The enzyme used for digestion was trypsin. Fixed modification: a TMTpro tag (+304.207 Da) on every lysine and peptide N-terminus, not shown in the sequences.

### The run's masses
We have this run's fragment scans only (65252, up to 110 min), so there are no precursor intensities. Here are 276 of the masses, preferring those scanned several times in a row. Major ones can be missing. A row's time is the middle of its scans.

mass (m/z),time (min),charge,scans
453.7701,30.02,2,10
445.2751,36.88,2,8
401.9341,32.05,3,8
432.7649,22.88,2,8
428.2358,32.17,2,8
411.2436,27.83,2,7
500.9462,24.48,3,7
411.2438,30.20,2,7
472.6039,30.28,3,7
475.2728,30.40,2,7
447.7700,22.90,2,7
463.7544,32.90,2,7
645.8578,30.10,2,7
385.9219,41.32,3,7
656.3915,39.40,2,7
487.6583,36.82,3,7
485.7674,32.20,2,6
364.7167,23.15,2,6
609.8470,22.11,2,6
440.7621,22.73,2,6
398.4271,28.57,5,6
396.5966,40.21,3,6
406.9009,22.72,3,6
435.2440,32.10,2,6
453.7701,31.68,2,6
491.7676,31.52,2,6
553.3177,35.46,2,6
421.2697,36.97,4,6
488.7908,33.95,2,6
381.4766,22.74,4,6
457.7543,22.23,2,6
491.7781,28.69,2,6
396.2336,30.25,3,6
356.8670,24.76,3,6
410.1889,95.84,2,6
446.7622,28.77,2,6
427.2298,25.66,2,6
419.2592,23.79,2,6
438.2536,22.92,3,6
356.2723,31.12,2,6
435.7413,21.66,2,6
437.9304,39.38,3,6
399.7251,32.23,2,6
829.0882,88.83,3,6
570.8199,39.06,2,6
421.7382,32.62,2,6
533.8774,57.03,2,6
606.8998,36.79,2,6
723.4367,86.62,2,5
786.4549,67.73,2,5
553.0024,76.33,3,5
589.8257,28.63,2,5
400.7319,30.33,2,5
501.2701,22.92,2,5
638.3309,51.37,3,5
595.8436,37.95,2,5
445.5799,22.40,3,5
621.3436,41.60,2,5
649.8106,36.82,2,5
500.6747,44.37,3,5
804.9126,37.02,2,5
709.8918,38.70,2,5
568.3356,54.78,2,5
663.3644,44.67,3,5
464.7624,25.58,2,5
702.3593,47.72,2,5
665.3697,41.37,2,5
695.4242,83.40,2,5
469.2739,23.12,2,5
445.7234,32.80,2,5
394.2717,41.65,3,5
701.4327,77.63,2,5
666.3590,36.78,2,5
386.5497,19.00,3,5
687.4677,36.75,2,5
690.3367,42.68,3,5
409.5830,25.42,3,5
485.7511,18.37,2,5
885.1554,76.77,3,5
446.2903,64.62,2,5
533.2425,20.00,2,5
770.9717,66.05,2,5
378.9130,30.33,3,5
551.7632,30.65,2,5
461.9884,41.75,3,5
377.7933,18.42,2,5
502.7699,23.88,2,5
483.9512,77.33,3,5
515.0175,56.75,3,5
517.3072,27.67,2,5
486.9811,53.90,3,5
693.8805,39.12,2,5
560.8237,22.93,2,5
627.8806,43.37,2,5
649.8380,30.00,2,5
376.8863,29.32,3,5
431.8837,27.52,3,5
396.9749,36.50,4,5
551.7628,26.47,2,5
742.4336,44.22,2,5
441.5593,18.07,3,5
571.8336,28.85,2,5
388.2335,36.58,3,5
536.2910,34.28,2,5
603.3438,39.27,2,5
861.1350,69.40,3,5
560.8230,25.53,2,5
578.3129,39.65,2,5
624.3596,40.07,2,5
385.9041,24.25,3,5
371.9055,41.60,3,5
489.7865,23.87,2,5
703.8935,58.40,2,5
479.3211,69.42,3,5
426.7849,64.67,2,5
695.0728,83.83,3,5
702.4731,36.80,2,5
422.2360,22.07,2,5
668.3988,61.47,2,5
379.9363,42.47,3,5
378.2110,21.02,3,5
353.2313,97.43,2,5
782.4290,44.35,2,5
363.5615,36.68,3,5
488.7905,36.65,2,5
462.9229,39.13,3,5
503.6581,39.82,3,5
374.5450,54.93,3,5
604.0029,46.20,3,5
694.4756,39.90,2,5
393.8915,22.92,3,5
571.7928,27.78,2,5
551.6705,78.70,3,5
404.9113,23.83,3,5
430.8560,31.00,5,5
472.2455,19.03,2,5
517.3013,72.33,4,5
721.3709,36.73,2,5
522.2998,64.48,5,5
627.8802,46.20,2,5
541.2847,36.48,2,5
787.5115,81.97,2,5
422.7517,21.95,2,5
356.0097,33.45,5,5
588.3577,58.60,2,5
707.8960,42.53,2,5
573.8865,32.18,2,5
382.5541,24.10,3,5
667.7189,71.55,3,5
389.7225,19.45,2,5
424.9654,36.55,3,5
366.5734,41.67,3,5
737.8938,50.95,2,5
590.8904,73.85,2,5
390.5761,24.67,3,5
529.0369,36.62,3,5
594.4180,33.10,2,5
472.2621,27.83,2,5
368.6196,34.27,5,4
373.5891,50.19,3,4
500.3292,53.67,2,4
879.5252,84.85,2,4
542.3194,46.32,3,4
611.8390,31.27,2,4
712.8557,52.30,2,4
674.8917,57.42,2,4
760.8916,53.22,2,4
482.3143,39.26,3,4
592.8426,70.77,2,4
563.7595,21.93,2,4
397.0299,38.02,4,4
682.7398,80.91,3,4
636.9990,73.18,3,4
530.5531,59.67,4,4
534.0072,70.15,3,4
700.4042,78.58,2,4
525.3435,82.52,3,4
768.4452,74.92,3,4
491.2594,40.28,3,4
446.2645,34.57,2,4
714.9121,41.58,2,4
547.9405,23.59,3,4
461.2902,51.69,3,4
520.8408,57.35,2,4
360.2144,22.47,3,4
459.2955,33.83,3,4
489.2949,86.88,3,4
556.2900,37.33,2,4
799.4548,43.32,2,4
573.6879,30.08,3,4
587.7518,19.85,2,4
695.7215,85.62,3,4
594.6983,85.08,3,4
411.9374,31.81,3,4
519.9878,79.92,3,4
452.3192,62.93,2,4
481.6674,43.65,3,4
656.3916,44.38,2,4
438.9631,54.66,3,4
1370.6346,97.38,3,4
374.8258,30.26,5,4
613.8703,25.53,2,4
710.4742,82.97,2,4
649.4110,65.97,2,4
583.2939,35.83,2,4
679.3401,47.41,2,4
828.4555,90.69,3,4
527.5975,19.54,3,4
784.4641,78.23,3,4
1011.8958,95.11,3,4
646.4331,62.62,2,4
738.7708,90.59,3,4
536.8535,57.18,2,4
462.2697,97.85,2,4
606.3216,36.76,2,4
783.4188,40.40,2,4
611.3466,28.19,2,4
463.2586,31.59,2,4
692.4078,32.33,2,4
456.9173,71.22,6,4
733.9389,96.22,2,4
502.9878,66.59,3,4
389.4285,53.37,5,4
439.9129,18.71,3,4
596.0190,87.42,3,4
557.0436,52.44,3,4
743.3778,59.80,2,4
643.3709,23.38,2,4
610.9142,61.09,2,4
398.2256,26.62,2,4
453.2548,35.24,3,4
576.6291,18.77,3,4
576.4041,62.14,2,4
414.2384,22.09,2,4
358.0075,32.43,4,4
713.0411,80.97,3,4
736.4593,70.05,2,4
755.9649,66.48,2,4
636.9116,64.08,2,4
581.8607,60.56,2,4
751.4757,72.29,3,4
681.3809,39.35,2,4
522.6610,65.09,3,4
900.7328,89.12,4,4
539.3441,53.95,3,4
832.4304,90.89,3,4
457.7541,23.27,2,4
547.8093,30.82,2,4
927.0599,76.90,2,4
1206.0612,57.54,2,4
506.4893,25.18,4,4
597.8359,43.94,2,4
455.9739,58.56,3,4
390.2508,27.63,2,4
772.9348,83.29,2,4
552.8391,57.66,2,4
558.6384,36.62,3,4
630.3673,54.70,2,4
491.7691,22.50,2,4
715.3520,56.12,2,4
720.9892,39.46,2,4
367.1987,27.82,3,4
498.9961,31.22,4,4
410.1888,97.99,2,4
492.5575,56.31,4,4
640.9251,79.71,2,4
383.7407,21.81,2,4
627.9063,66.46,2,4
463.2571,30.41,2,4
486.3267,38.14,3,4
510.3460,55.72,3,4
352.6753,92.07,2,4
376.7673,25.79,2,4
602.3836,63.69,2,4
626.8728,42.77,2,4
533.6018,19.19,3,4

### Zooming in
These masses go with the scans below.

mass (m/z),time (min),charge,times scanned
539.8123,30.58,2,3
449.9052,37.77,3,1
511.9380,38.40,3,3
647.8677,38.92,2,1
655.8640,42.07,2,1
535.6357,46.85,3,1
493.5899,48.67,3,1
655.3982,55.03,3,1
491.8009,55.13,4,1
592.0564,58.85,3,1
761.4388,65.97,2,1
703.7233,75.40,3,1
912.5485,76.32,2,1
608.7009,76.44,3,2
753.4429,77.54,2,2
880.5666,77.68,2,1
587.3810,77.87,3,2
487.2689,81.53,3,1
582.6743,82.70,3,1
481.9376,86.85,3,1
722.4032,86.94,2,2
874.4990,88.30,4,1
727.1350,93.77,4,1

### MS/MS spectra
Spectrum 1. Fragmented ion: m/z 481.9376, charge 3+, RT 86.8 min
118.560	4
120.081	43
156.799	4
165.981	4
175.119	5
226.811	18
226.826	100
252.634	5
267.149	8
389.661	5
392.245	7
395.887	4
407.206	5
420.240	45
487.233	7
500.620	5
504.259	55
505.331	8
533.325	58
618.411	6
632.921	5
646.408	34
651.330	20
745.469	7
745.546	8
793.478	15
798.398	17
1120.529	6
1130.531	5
Plausible peptides:
  DIIFFPTMR (confidence 99%)
Annotated peaks: 120.081 imm(F), 175.119 y1, 252.634 y4++, 392.245 a1, 407.206 y3, 420.240 b1, 487.233 y4-NH3, 504.259 y4, 505.331 a2, 533.325 b2, 618.411 a3, 646.408 b3, 651.330 y5, 793.478 b4, 798.398 y6

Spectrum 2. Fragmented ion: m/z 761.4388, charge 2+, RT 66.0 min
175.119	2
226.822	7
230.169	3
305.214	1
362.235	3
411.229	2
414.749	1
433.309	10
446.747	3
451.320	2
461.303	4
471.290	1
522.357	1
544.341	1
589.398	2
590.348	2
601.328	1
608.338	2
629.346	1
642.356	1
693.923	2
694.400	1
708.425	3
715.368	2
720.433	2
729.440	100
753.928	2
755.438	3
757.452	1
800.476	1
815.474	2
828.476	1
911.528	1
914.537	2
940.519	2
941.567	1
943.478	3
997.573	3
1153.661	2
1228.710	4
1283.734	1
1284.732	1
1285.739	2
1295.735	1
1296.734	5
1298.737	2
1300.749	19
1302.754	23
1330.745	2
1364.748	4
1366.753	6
Plausible peptides:
  GVM[Oxidation]VNALSLAAR (confidence 90%)
Annotated peaks: 175.119 y1, 305.214 cleaved tag, 362.235 b1, 433.309 a2, 461.303 b2, 544.341 b3-CH4SO, 608.338 b3, 729.440 parent-CH4SO++, 757.452 b5-CH4SO, 815.474 y8, 914.537 y9, 941.567 b7-CH4SO, 997.573 y10-CH4SO

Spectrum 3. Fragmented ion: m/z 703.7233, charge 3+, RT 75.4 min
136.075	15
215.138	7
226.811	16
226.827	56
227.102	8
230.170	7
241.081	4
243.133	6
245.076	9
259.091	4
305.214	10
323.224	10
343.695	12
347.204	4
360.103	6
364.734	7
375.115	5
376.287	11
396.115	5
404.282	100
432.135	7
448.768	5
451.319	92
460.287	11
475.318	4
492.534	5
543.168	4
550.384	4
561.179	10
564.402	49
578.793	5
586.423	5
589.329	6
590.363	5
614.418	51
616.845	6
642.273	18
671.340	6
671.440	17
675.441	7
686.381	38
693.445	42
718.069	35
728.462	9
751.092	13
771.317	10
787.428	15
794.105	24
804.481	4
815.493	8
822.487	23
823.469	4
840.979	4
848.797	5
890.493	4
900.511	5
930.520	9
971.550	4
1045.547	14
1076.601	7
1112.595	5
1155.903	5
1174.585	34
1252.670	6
Plausible peptides:
  VPIGGSDDELEELK (confidence 99%)
Annotated peaks: 215.138 int. EL-CO, 241.081 int. EE-H2O, 243.133 int. EL, 245.076 int. DE, 259.091 int. EE, 305.214 cleaved tag, 360.103 int. DDE, 375.115 int. GSDD, 376.287 a1, 404.282 b1, 451.319 y1, 564.402 y2, 586.423 a3, 614.418 b3, 671.440 b4, 675.441 y3-H2O, 693.445 y3, 728.462 b5, 804.481 y4-H2O, 815.493 b6, 822.487 y4, 930.520 b7, 1045.547 b8, 1174.585 b9

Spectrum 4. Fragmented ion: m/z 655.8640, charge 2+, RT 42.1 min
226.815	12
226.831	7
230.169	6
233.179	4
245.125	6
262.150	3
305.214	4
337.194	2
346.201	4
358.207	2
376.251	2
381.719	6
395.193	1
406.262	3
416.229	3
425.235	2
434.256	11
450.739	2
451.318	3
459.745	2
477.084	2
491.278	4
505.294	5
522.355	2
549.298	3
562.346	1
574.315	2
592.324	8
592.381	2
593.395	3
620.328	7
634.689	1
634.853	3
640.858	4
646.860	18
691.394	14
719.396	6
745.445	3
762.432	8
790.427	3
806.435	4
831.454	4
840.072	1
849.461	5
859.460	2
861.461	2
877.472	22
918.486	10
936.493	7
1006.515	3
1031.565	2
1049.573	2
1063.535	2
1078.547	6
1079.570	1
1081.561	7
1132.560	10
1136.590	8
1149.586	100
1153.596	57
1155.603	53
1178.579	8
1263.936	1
Plausible peptides:
  EASVASSISR (confidence 99%)
Annotated peaks: 245.125 y2-NH3, 262.150 y2, 305.214 cleaved tag, 358.207 y3-NH3, 406.262 a1, 434.256 b1, 505.294 b2, 549.298 y5, 574.315 b3-H2O, 592.324 b3, 620.328 y6, 646.860 parent-H2O++, 691.394 b4, 719.396 y7, 762.432 b5, 806.435 y8, 831.454 b6-H2O, 849.461 b6, 859.460 y9-H2O, 877.472 y9, 918.486 b7-H2O, 936.493 b7, 1031.565 b8-H2O, 1049.573 b8

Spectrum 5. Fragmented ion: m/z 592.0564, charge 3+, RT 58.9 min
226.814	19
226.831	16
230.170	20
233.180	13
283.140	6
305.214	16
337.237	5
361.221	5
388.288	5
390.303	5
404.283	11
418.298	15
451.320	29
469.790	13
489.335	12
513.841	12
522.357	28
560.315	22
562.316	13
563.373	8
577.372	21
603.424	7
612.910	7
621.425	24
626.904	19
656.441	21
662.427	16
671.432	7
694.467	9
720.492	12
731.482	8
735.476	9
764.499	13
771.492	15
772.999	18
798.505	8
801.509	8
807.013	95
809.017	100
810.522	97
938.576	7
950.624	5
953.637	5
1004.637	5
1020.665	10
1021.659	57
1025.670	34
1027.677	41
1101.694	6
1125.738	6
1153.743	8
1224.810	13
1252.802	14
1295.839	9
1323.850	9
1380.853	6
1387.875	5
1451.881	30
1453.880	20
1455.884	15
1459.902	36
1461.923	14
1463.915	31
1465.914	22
Plausible peptides:
  VIRPGQVVVAK (confidence 99%)
Annotated peaks: 283.140 int. PGQ, 305.214 cleaved tag, 337.237 b3++, 404.283 b1, 451.320 y1, 469.790 b6-NH3++, 522.357 y2, 577.372 b8++, 621.425 y3, 626.904 b9++, 656.441 b3-NH3, 662.427 b10++, 720.492 y4, 810.522 b5-NH3, 938.576 b6-NH3, 1004.637 y7, 1101.694 y8, 1125.738 a8, 1153.743 b8, 1224.810 a9, 1252.802 b9, 1295.839 a10, 1323.850 b10

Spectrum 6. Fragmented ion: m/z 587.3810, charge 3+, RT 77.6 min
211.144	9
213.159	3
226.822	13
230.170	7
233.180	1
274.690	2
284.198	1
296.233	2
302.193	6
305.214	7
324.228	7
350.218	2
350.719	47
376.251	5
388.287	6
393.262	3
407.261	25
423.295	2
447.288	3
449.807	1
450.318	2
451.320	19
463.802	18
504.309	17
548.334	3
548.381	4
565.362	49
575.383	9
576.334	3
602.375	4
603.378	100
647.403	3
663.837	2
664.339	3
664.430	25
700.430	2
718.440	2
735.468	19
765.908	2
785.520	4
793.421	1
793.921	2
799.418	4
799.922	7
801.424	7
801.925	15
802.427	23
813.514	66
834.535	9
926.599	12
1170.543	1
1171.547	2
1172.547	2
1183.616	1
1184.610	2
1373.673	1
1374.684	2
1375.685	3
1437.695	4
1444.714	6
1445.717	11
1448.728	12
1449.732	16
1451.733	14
Plausible peptides:
  AAGVPIIVAVNK (confidence 99%)
Annotated peaks: 211.144 int. PI, 213.159 int. IV, 284.198 int. IVA, 305.214 cleaved tag, 324.228 int. PII, 376.251 b1, 423.295 int. VPII, 447.288 b2, 451.320 y1, 504.309 b3, 548.334 y2-NH3, 565.362 y2, 575.383 a4, 603.378 b4, 647.403 y3-NH3, 664.430 y3, 700.430 b5, 718.440 y4-NH3, 735.468 y4, 785.520 a6, 813.514 b6, 834.535 y5, 926.599 b7

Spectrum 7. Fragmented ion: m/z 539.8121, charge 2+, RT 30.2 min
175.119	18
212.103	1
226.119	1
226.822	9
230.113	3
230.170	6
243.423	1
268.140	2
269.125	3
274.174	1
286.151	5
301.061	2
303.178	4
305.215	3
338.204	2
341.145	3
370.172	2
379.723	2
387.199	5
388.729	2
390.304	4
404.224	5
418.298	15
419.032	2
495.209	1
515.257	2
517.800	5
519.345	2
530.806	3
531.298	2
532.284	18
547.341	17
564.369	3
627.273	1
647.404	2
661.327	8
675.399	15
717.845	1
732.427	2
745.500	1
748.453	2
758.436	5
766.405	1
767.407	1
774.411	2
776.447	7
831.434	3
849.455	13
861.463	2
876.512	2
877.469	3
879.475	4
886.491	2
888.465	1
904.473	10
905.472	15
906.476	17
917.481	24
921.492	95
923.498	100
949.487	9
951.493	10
Plausible peptides:
  IEQASAR (confidence 80%)
Annotated peaks: 175.119 y1, 212.103 int. ASA-H2O, 230.113 int. ASA, 305.215 cleaved tag, 387.199 y4-NH3, 390.304 a1, 404.224 y4, 418.298 b1, 515.257 y5-NH3, 519.345 a2, 530.806 parent-H2O++, 531.298 parent-NH3++, 532.284 y5, 547.341 b2, 647.404 a3, 661.327 y6, 675.399 b3, 886.491 b6-H2O

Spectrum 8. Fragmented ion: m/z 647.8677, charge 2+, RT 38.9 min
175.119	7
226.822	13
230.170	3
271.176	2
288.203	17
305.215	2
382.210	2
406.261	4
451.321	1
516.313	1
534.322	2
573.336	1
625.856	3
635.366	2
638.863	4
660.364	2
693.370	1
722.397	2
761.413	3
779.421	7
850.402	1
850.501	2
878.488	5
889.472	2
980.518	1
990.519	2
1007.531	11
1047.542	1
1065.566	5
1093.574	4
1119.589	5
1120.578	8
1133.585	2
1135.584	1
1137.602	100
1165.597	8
Plausible peptides:
  TQTSGVQ[Deamidated]IR (confidence 99%)
Annotated peaks: 175.119 y1, 271.176 y2-NH3, 288.203 y2, 305.215 cleaved tag, 406.261 b1, 516.313 y4, 534.322 b2, 573.336 y5, 635.366 b3, 638.863 parent-H2O++, 660.364 y6, 722.397 b4, 761.413 y7, 779.421 b5, 878.488 b6, 889.472 y8, 1007.531 b7

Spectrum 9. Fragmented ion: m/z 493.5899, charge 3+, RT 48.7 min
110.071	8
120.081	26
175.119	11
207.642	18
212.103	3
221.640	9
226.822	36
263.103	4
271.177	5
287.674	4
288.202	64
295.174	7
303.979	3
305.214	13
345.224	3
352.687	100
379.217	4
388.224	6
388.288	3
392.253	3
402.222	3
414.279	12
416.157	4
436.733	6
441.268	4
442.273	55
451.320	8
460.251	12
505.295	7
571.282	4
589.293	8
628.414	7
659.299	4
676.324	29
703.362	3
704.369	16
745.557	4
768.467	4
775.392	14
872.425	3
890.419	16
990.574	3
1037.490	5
Plausible peptides:
  HFDVSEGDIR (confidence 99%)
Annotated peaks: 110.071 imm(H), 120.081 imm(F), 175.119 y1, 221.640 b1++, 263.103 int. FD, 271.177 y2-NH3, 288.202 y2, 295.174 b2++, 305.214 cleaved tag, 352.687 b3++, 402.222 b4++, 414.279 a1, 436.733 b5-H2O++, 442.273 b1, 460.251 y4, 571.282 y5-H2O, 589.293 y5, 659.299 y6-NH3, 676.324 y6, 704.369 b3, 775.392 y7, 890.419 y8, 1037.490 y9

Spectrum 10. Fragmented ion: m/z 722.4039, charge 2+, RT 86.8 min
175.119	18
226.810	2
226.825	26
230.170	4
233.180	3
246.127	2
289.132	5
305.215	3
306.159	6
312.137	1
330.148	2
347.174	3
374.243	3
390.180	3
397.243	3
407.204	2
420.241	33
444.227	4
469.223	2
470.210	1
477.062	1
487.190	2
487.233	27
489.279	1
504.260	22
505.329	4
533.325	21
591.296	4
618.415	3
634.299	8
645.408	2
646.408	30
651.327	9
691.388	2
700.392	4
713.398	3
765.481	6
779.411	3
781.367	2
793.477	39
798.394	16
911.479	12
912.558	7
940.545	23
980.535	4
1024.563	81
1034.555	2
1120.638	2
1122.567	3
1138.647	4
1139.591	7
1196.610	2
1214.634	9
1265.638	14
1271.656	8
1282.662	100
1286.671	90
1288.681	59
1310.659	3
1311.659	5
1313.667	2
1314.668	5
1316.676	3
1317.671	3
The same neutral mass as scan 1, at another charge and at about the same time. The peaks in common include scan 1's b2, b3, b4, y1, y3, y4, y5 and y6.
Plausible peptides:
  DIIFFPTMR (confidence 99%)
Annotated peaks: 175.119 y1, 289.132 y2-NH3, 305.215 cleaved tag, 306.159 y2, 312.137 int. PTM-H2O, 330.148 int. PTM, 374.243 int. IIF, 390.180 y3-NH3, 407.204 y3, 420.241 b1, 487.233 y4-NH3, 504.260 y4, 505.329 a2, 533.325 b2, 618.415 a3, 634.299 y5-NH3, 646.408 b3, 651.327 y5, 713.398 parent-H2O++, 765.481 a4, 781.367 y6-NH3, 793.477 b4, 798.394 y6, 911.479 y7, 940.545 b5, 1024.563 y8, 1120.638 b7-H2O, 1138.647 b7

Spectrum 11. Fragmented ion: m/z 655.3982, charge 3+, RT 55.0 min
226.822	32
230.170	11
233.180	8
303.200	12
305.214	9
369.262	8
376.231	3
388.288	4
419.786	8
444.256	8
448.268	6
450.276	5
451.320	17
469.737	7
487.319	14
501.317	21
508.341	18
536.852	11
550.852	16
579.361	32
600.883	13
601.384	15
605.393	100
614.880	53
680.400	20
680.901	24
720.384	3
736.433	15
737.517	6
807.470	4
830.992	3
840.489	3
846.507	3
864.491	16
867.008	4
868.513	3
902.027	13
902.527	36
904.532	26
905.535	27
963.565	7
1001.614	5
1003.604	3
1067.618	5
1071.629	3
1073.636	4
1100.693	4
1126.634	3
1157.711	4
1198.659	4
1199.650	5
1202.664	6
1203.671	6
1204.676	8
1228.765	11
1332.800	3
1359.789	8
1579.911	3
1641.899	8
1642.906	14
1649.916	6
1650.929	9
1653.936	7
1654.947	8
Plausible peptides:
  KTYVGAMPGK (confidence 99%)
Annotated peaks: 303.200 y3++, 305.214 cleaved tag, 369.262 b1++, 419.786 b2++, 451.320 y1, 501.317 b3++, 508.341 y2, 550.852 b4++, 579.361 b5++, 605.393 y3, 614.880 b6++, 680.400 b7++, 680.901 b7++ isotope, 736.433 y4, 737.517 b1, 807.470 y5, 864.491 y6, 963.565 y7, 1100.693 b4, 1157.711 b5, 1359.789 b7

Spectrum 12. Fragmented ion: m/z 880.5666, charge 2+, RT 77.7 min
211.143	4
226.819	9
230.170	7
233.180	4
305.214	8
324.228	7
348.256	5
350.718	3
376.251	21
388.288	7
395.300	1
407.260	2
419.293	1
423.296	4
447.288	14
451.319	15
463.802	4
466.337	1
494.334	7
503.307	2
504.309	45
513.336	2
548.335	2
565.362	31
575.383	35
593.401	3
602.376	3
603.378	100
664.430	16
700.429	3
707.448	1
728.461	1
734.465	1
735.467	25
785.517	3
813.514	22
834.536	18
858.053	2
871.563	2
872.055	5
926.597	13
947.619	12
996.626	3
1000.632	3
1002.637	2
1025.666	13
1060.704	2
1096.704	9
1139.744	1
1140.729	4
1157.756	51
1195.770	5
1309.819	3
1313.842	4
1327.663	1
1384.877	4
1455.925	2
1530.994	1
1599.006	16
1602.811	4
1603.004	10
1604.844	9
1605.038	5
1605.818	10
Same neutral mass as scan 6, in a different charge state and at about the same time. Shared peaks include that scan's b5, b6, b7, y1, y2, y3, y4 and y5.
Plausible peptides:
  AAGVPIIVAVNK (confidence 99%)
Annotated peaks: 211.143 int. PI, 305.214 cleaved tag, 324.228 int. PII, 348.256 a1, 376.251 b1, 419.293 a2, 423.296 int. VPII, 447.288 b2, 451.319 y1, 494.334 int. PIIVA, 504.309 b3, 548.335 y2-NH3, 565.362 y2, 575.383 a4, 593.401 int. PIIVAV, 603.378 b4, 664.430 y3, 700.429 b5, 735.467 y4, 785.517 a6, 813.514 b6, 834.536 y5, 871.563 parent-H2O++, 872.055 parent-NH3++, 926.597 b7, 947.619 y6, 1025.666 b8, 1060.704 y7, 1096.704 b9, 1140.729 y8-NH3, 1157.756 y8, 1195.770 b10, 1309.819 b11, 1313.842 y10, 1384.877 y11

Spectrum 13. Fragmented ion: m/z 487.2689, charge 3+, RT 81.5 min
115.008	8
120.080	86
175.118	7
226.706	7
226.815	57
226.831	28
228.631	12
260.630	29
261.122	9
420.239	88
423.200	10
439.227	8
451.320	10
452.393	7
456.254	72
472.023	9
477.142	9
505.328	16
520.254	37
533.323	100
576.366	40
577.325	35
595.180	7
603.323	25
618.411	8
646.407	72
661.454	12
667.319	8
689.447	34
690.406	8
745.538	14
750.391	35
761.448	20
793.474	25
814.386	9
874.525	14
Compared with scan 10, this peptide measures about 15.99 Da heavier. Shared peaks include scan 10's b1, b2, b3, b4 and y1. Moved by the same mass: scan 10's y3 to 423.200, y4 to 520.254, y5 to 667.319, y6 to 814.386.
Plausible peptides:
  DIIFFPTM[Oxidation]R (confidence 99%)
Annotated peaks: 120.080 imm(F), 175.118 y1, 228.631 y4-CH4SO++, 260.630 y4++, 420.239 b1, 423.200 y3, 456.254 y4-CH4SO, 505.328 a2, 520.254 y4, 533.323 b2, 603.323 y5-CH4SO, 618.411 a3, 646.407 b3, 667.319 y5, 750.391 y6-CH4SO, 793.474 b4, 814.386 y6

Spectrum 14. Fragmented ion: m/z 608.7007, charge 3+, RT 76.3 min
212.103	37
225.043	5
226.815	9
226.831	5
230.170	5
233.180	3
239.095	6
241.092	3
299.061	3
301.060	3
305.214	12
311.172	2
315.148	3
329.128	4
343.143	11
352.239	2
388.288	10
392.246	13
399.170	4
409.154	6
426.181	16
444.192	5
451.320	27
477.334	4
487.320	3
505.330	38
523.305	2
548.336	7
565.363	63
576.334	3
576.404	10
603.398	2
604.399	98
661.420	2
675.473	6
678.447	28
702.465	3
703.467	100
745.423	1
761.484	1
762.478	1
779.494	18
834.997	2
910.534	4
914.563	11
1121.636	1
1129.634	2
Plausible peptides:
  SLVVPNMTLNK (confidence 99%)
Annotated peaks: 212.103 int. PN, 305.214 cleaved tag, 311.172 int. VPN, 343.143 int. PNM, 392.246 b1, 444.192 int. PNMT, 451.320 y1, 477.334 a2, 487.320 b2-H2O, 505.330 b2, 548.336 y2-NH3, 565.363 y2, 576.404 a3, 604.399 b3, 661.420 y3-NH3, 675.473 a4, 678.447 y3, 703.467 b4, 761.484 y4-H2O, 779.494 y4, 910.534 y5, 914.563 b6, 1121.636 y7, 1129.634 b8-NH3

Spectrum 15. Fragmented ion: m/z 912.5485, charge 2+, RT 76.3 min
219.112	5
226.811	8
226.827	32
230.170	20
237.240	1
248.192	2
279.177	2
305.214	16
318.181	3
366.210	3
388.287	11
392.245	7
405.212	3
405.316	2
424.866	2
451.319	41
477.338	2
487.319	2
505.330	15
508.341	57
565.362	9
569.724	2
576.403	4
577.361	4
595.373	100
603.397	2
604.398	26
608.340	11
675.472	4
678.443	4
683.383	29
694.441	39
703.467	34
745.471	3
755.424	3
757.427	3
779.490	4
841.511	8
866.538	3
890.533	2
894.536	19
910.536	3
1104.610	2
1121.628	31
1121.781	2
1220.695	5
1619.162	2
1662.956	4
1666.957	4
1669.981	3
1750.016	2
Same neutral mass as scan 14, in a different charge state and at about the same time. Shared peaks include scan 14's b3, b4, y1, y2, y3, y4, y5 and y7.
Plausible peptides:
  SLVVPNMTLNK (confidence 99%)
Annotated peaks: 305.214 cleaved tag, 392.245 b1, 451.319 y1, 477.338 a2, 487.319 b2-H2O, 505.330 b2, 565.362 y2, 576.403 a3, 604.398 b3, 675.472 a4, 678.443 y3, 703.467 b4, 779.490 y4, 910.536 y5, 1104.610 y7-NH3, 1121.628 y7, 1220.695 y8

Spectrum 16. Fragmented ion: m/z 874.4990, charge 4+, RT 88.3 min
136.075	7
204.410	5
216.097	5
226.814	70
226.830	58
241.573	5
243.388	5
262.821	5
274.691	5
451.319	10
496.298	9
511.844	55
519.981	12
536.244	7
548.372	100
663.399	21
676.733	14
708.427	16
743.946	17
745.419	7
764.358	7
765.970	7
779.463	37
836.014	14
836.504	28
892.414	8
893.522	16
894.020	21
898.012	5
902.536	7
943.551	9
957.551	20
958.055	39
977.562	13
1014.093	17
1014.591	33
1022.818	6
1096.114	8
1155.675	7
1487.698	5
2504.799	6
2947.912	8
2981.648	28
Plausible peptides:
  ATLKPE[Dehydrated]GQAALDQLYSQLSNLDPK (confidence 80%)
Annotated peaks: 136.075 imm(Y), 216.097 int. SQ, 274.691 y2++, 451.319 y1, 511.844 b4++, 536.244 int. PE[Dehydrated]GQAA, 548.372 y2, 663.399 y3, 708.427 b8++, 743.946 b9++, 779.463 b10++, 836.014 b11++, 893.522 b12++, 894.020 b12++ isotope, 957.551 b13++, 958.055 b13++ isotope, 977.562 y6, 1014.093 b14++, 1014.591 b14++ isotope

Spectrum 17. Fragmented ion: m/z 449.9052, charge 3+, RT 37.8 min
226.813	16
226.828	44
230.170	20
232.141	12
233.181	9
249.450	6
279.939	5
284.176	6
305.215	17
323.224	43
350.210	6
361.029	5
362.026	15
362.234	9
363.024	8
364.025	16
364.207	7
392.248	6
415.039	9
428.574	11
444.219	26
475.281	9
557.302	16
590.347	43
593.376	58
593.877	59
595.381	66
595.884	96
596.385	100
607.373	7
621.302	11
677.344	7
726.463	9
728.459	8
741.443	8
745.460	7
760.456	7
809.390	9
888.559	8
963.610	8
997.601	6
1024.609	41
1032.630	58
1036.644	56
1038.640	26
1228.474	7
Plausible peptides:
  GIDHLM[Oxidation]EGR (confidence 55%)
  GLDHLM[Oxidation]EGR (confidence 30%)
Annotated peaks (best match): 232.141 y2, 305.215 cleaved tag, 362.234 b1, 364.207 b4++, 428.574 parent-CH4SO+++, 444.219 y4-CH4SO, 557.302 y5-CH4SO, 590.347 b3, 621.302 y5, 809.390 y7-CH4SO

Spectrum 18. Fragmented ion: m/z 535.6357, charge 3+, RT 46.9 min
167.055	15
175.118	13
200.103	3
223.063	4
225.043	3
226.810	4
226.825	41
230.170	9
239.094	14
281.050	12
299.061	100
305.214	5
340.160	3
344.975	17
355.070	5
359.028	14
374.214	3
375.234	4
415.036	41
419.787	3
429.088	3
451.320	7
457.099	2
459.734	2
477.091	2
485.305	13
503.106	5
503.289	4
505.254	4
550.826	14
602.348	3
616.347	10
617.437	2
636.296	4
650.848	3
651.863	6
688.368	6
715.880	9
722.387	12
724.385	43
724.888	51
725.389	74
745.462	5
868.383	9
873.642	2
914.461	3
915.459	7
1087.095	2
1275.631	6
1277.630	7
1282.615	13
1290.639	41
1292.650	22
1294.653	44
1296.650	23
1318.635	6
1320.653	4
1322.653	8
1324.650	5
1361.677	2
Plausible peptides:
  KTMMMAQR (confidence 90%)
Annotated peaks: 175.118 y1, 305.214 cleaved tag, 374.214 y3, 419.787 b2++, 485.305 b3++, 505.254 y4, 550.826 b4++, 616.347 b5++, 636.296 y5, 651.863 b6++, 868.383 y7

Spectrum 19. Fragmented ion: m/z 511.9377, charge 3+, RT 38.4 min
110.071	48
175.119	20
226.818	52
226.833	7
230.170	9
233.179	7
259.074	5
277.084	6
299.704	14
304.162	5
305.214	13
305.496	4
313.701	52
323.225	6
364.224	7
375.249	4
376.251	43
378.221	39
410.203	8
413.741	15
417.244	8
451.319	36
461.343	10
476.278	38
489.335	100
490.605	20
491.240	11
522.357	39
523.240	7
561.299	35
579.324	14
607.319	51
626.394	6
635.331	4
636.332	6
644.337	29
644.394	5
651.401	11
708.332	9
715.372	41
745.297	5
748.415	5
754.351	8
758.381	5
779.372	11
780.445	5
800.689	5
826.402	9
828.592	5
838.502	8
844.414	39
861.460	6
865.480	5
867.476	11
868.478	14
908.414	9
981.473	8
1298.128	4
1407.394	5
Plausible peptides:
  AIHEAM[Oxidation]GSLER (confidence 99%)
Annotated peaks: 110.071 imm(H), 175.119 y1, 304.162 y2, 305.214 cleaved tag, 313.701 b3++, 376.251 b1, 378.221 b4++, 413.741 b5++, 417.244 y3, 461.343 a2, 489.335 b2, 490.605 parent-CH4SO+++, 491.240 y9-CH4SO++, 523.240 y9++, 561.299 y5, 626.394 b3, 644.337 y6-CH4SO, 708.332 y6, 715.372 y7-CH4SO, 779.372 y7, 844.414 y8-CH4SO, 908.414 y8, 981.473 y9-CH4SO

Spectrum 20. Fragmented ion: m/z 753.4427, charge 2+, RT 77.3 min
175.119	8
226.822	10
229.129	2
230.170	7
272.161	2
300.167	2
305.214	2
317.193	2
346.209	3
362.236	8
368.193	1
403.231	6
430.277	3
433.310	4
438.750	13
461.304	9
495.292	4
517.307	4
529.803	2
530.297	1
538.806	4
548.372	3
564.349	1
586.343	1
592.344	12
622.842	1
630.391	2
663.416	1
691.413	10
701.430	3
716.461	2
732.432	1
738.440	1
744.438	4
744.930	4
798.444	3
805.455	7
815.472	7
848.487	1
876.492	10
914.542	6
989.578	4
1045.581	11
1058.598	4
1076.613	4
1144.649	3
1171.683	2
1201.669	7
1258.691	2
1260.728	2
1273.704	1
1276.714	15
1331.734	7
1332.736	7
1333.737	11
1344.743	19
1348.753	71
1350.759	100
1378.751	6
Relative to scan 2, the neutral mass is about 15.99 Da lighter. The peaks in common include scan 2's b1, b2, y1, y8 and y9. Shifted by that mass: that scan's b3 to 592.344.
Plausible peptides:
  GVMVNALSLAAR (confidence 99%)
Annotated peaks: 175.119 y1, 229.129 y2-NH3, 272.161 int. ALS, 300.167 y3-NH3, 305.214 cleaved tag, 317.193 y3, 362.236 b1, 430.277 y4, 433.310 a2, 461.304 b2, 517.307 y5, 564.349 a3, 592.344 b3, 630.391 y6, 663.416 a4, 691.413 b4, 701.430 y7, 744.438 parent-H2O++, 744.930 parent-NH3++, 798.444 y8-NH3, 805.455 b5, 815.472 y8, 876.492 b6, 914.542 y9, 989.578 b7, 1045.581 y10, 1058.598 b8-H2O, 1076.613 b8, 1144.649 y11, 1171.683 b9-H2O, 1260.728 b10

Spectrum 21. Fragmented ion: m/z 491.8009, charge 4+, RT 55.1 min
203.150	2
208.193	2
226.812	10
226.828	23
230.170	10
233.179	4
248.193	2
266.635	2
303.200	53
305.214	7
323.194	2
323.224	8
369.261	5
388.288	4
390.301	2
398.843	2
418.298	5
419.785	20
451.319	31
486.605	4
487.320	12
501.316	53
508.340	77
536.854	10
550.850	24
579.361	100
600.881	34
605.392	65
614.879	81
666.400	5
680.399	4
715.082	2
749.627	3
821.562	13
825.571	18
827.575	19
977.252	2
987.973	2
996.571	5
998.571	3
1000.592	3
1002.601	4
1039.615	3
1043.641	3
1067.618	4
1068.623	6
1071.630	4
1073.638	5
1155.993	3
The same neutral mass as scan 11, at another charge and at about the same time. Shared peaks include that scan's b4++, b5++, b6++, b7++, y1, y2, y3 and y3++.
Plausible peptides:
  KTYVGAMPGK (confidence 99%)
Annotated peaks: 303.200 y3++, 305.214 cleaved tag, 369.261 b1++, 419.785 b2++, 451.319 y1, 501.316 b3++, 508.340 y2, 550.850 b4++, 579.361 b5++, 605.392 y3, 614.879 b6++, 680.399 b7++

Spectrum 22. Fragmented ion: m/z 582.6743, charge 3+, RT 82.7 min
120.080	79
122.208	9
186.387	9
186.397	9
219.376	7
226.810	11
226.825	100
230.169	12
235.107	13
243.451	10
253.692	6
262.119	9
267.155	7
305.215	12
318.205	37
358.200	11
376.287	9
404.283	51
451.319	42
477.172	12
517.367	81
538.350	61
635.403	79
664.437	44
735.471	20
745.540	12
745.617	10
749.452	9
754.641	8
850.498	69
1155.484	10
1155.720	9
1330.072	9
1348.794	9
Plausible peptides:
  VIFADFNPSK (confidence 99%)
Annotated peaks: 120.080 imm(F), 262.119 int. FN, 305.215 cleaved tag, 318.205 y3++, 376.287 a1, 404.283 b1, 451.319 y1, 517.367 b2, 538.350 y2, 635.403 y3, 664.437 b3, 735.471 b4, 749.452 y4, 850.498 b5

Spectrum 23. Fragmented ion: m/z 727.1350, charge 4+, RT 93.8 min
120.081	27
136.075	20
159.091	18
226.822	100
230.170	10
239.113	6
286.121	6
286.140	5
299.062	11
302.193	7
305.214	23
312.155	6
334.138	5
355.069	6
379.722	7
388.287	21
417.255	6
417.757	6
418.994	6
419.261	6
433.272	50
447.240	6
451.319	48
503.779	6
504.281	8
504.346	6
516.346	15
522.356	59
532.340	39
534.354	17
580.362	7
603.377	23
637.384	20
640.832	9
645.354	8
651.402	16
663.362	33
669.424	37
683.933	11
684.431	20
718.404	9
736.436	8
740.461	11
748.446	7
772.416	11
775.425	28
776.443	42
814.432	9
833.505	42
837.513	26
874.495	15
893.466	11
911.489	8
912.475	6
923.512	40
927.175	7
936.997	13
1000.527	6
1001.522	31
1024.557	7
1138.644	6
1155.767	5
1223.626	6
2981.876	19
Plausible peptides:
  EAGTIFWNGPMGIFENPAFAK (confidence 90%)
Annotated peaks: 120.081 imm(F), 159.091 imm(W), 286.121 int. GPM, 305.214 cleaved tag, 419.261 y5++, 447.240 int. IFW, 451.319 y1, 504.346 y2-H2O, 522.356 y2, 645.354 b4-H2O, 663.362 b4, 669.424 y3, 740.461 y4, 748.446 a5, 776.443 b5, 837.513 y5, 923.512 b6, 1223.626 b8

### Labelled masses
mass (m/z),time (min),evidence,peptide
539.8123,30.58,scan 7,IEQASAR (uncertain)
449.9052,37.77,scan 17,GIDHLM[Oxidation]EGR (I or L uncertain)
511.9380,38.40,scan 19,AIHEAM[Oxidation]GSLER
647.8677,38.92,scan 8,TQTSGVQ[Deamidated]IR
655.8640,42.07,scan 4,EASVASSISR
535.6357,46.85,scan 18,KTMMMAQR
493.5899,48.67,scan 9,HFDVSEGDIR
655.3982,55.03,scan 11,KTYVGAMPGK
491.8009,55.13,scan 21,KTYVGAMPGK
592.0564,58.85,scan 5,VIRPGQVVVAK
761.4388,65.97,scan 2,GVM[Oxidation]VNALSLAAR
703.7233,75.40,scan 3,VPIGGSDDELEELK
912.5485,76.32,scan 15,SLVVPNMTLNK
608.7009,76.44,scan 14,SLVVPNMTLNK
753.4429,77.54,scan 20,GVMVNALSLAAR
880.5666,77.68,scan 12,AAGVPIIVAVNK
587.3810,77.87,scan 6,AAGVPIIVAVNK
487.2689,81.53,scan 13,DIIFFPTM[Oxidation]R
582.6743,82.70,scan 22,VIFADFNPSK
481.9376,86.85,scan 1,DIIFFPTMR
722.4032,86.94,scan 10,DIIFFPTMR
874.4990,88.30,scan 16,ATLKPE[Dehydrated]GQAALDQLYSQLSNLDPK (uncertain)
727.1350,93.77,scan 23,EAGTIFWNGPMGIFENPAFAK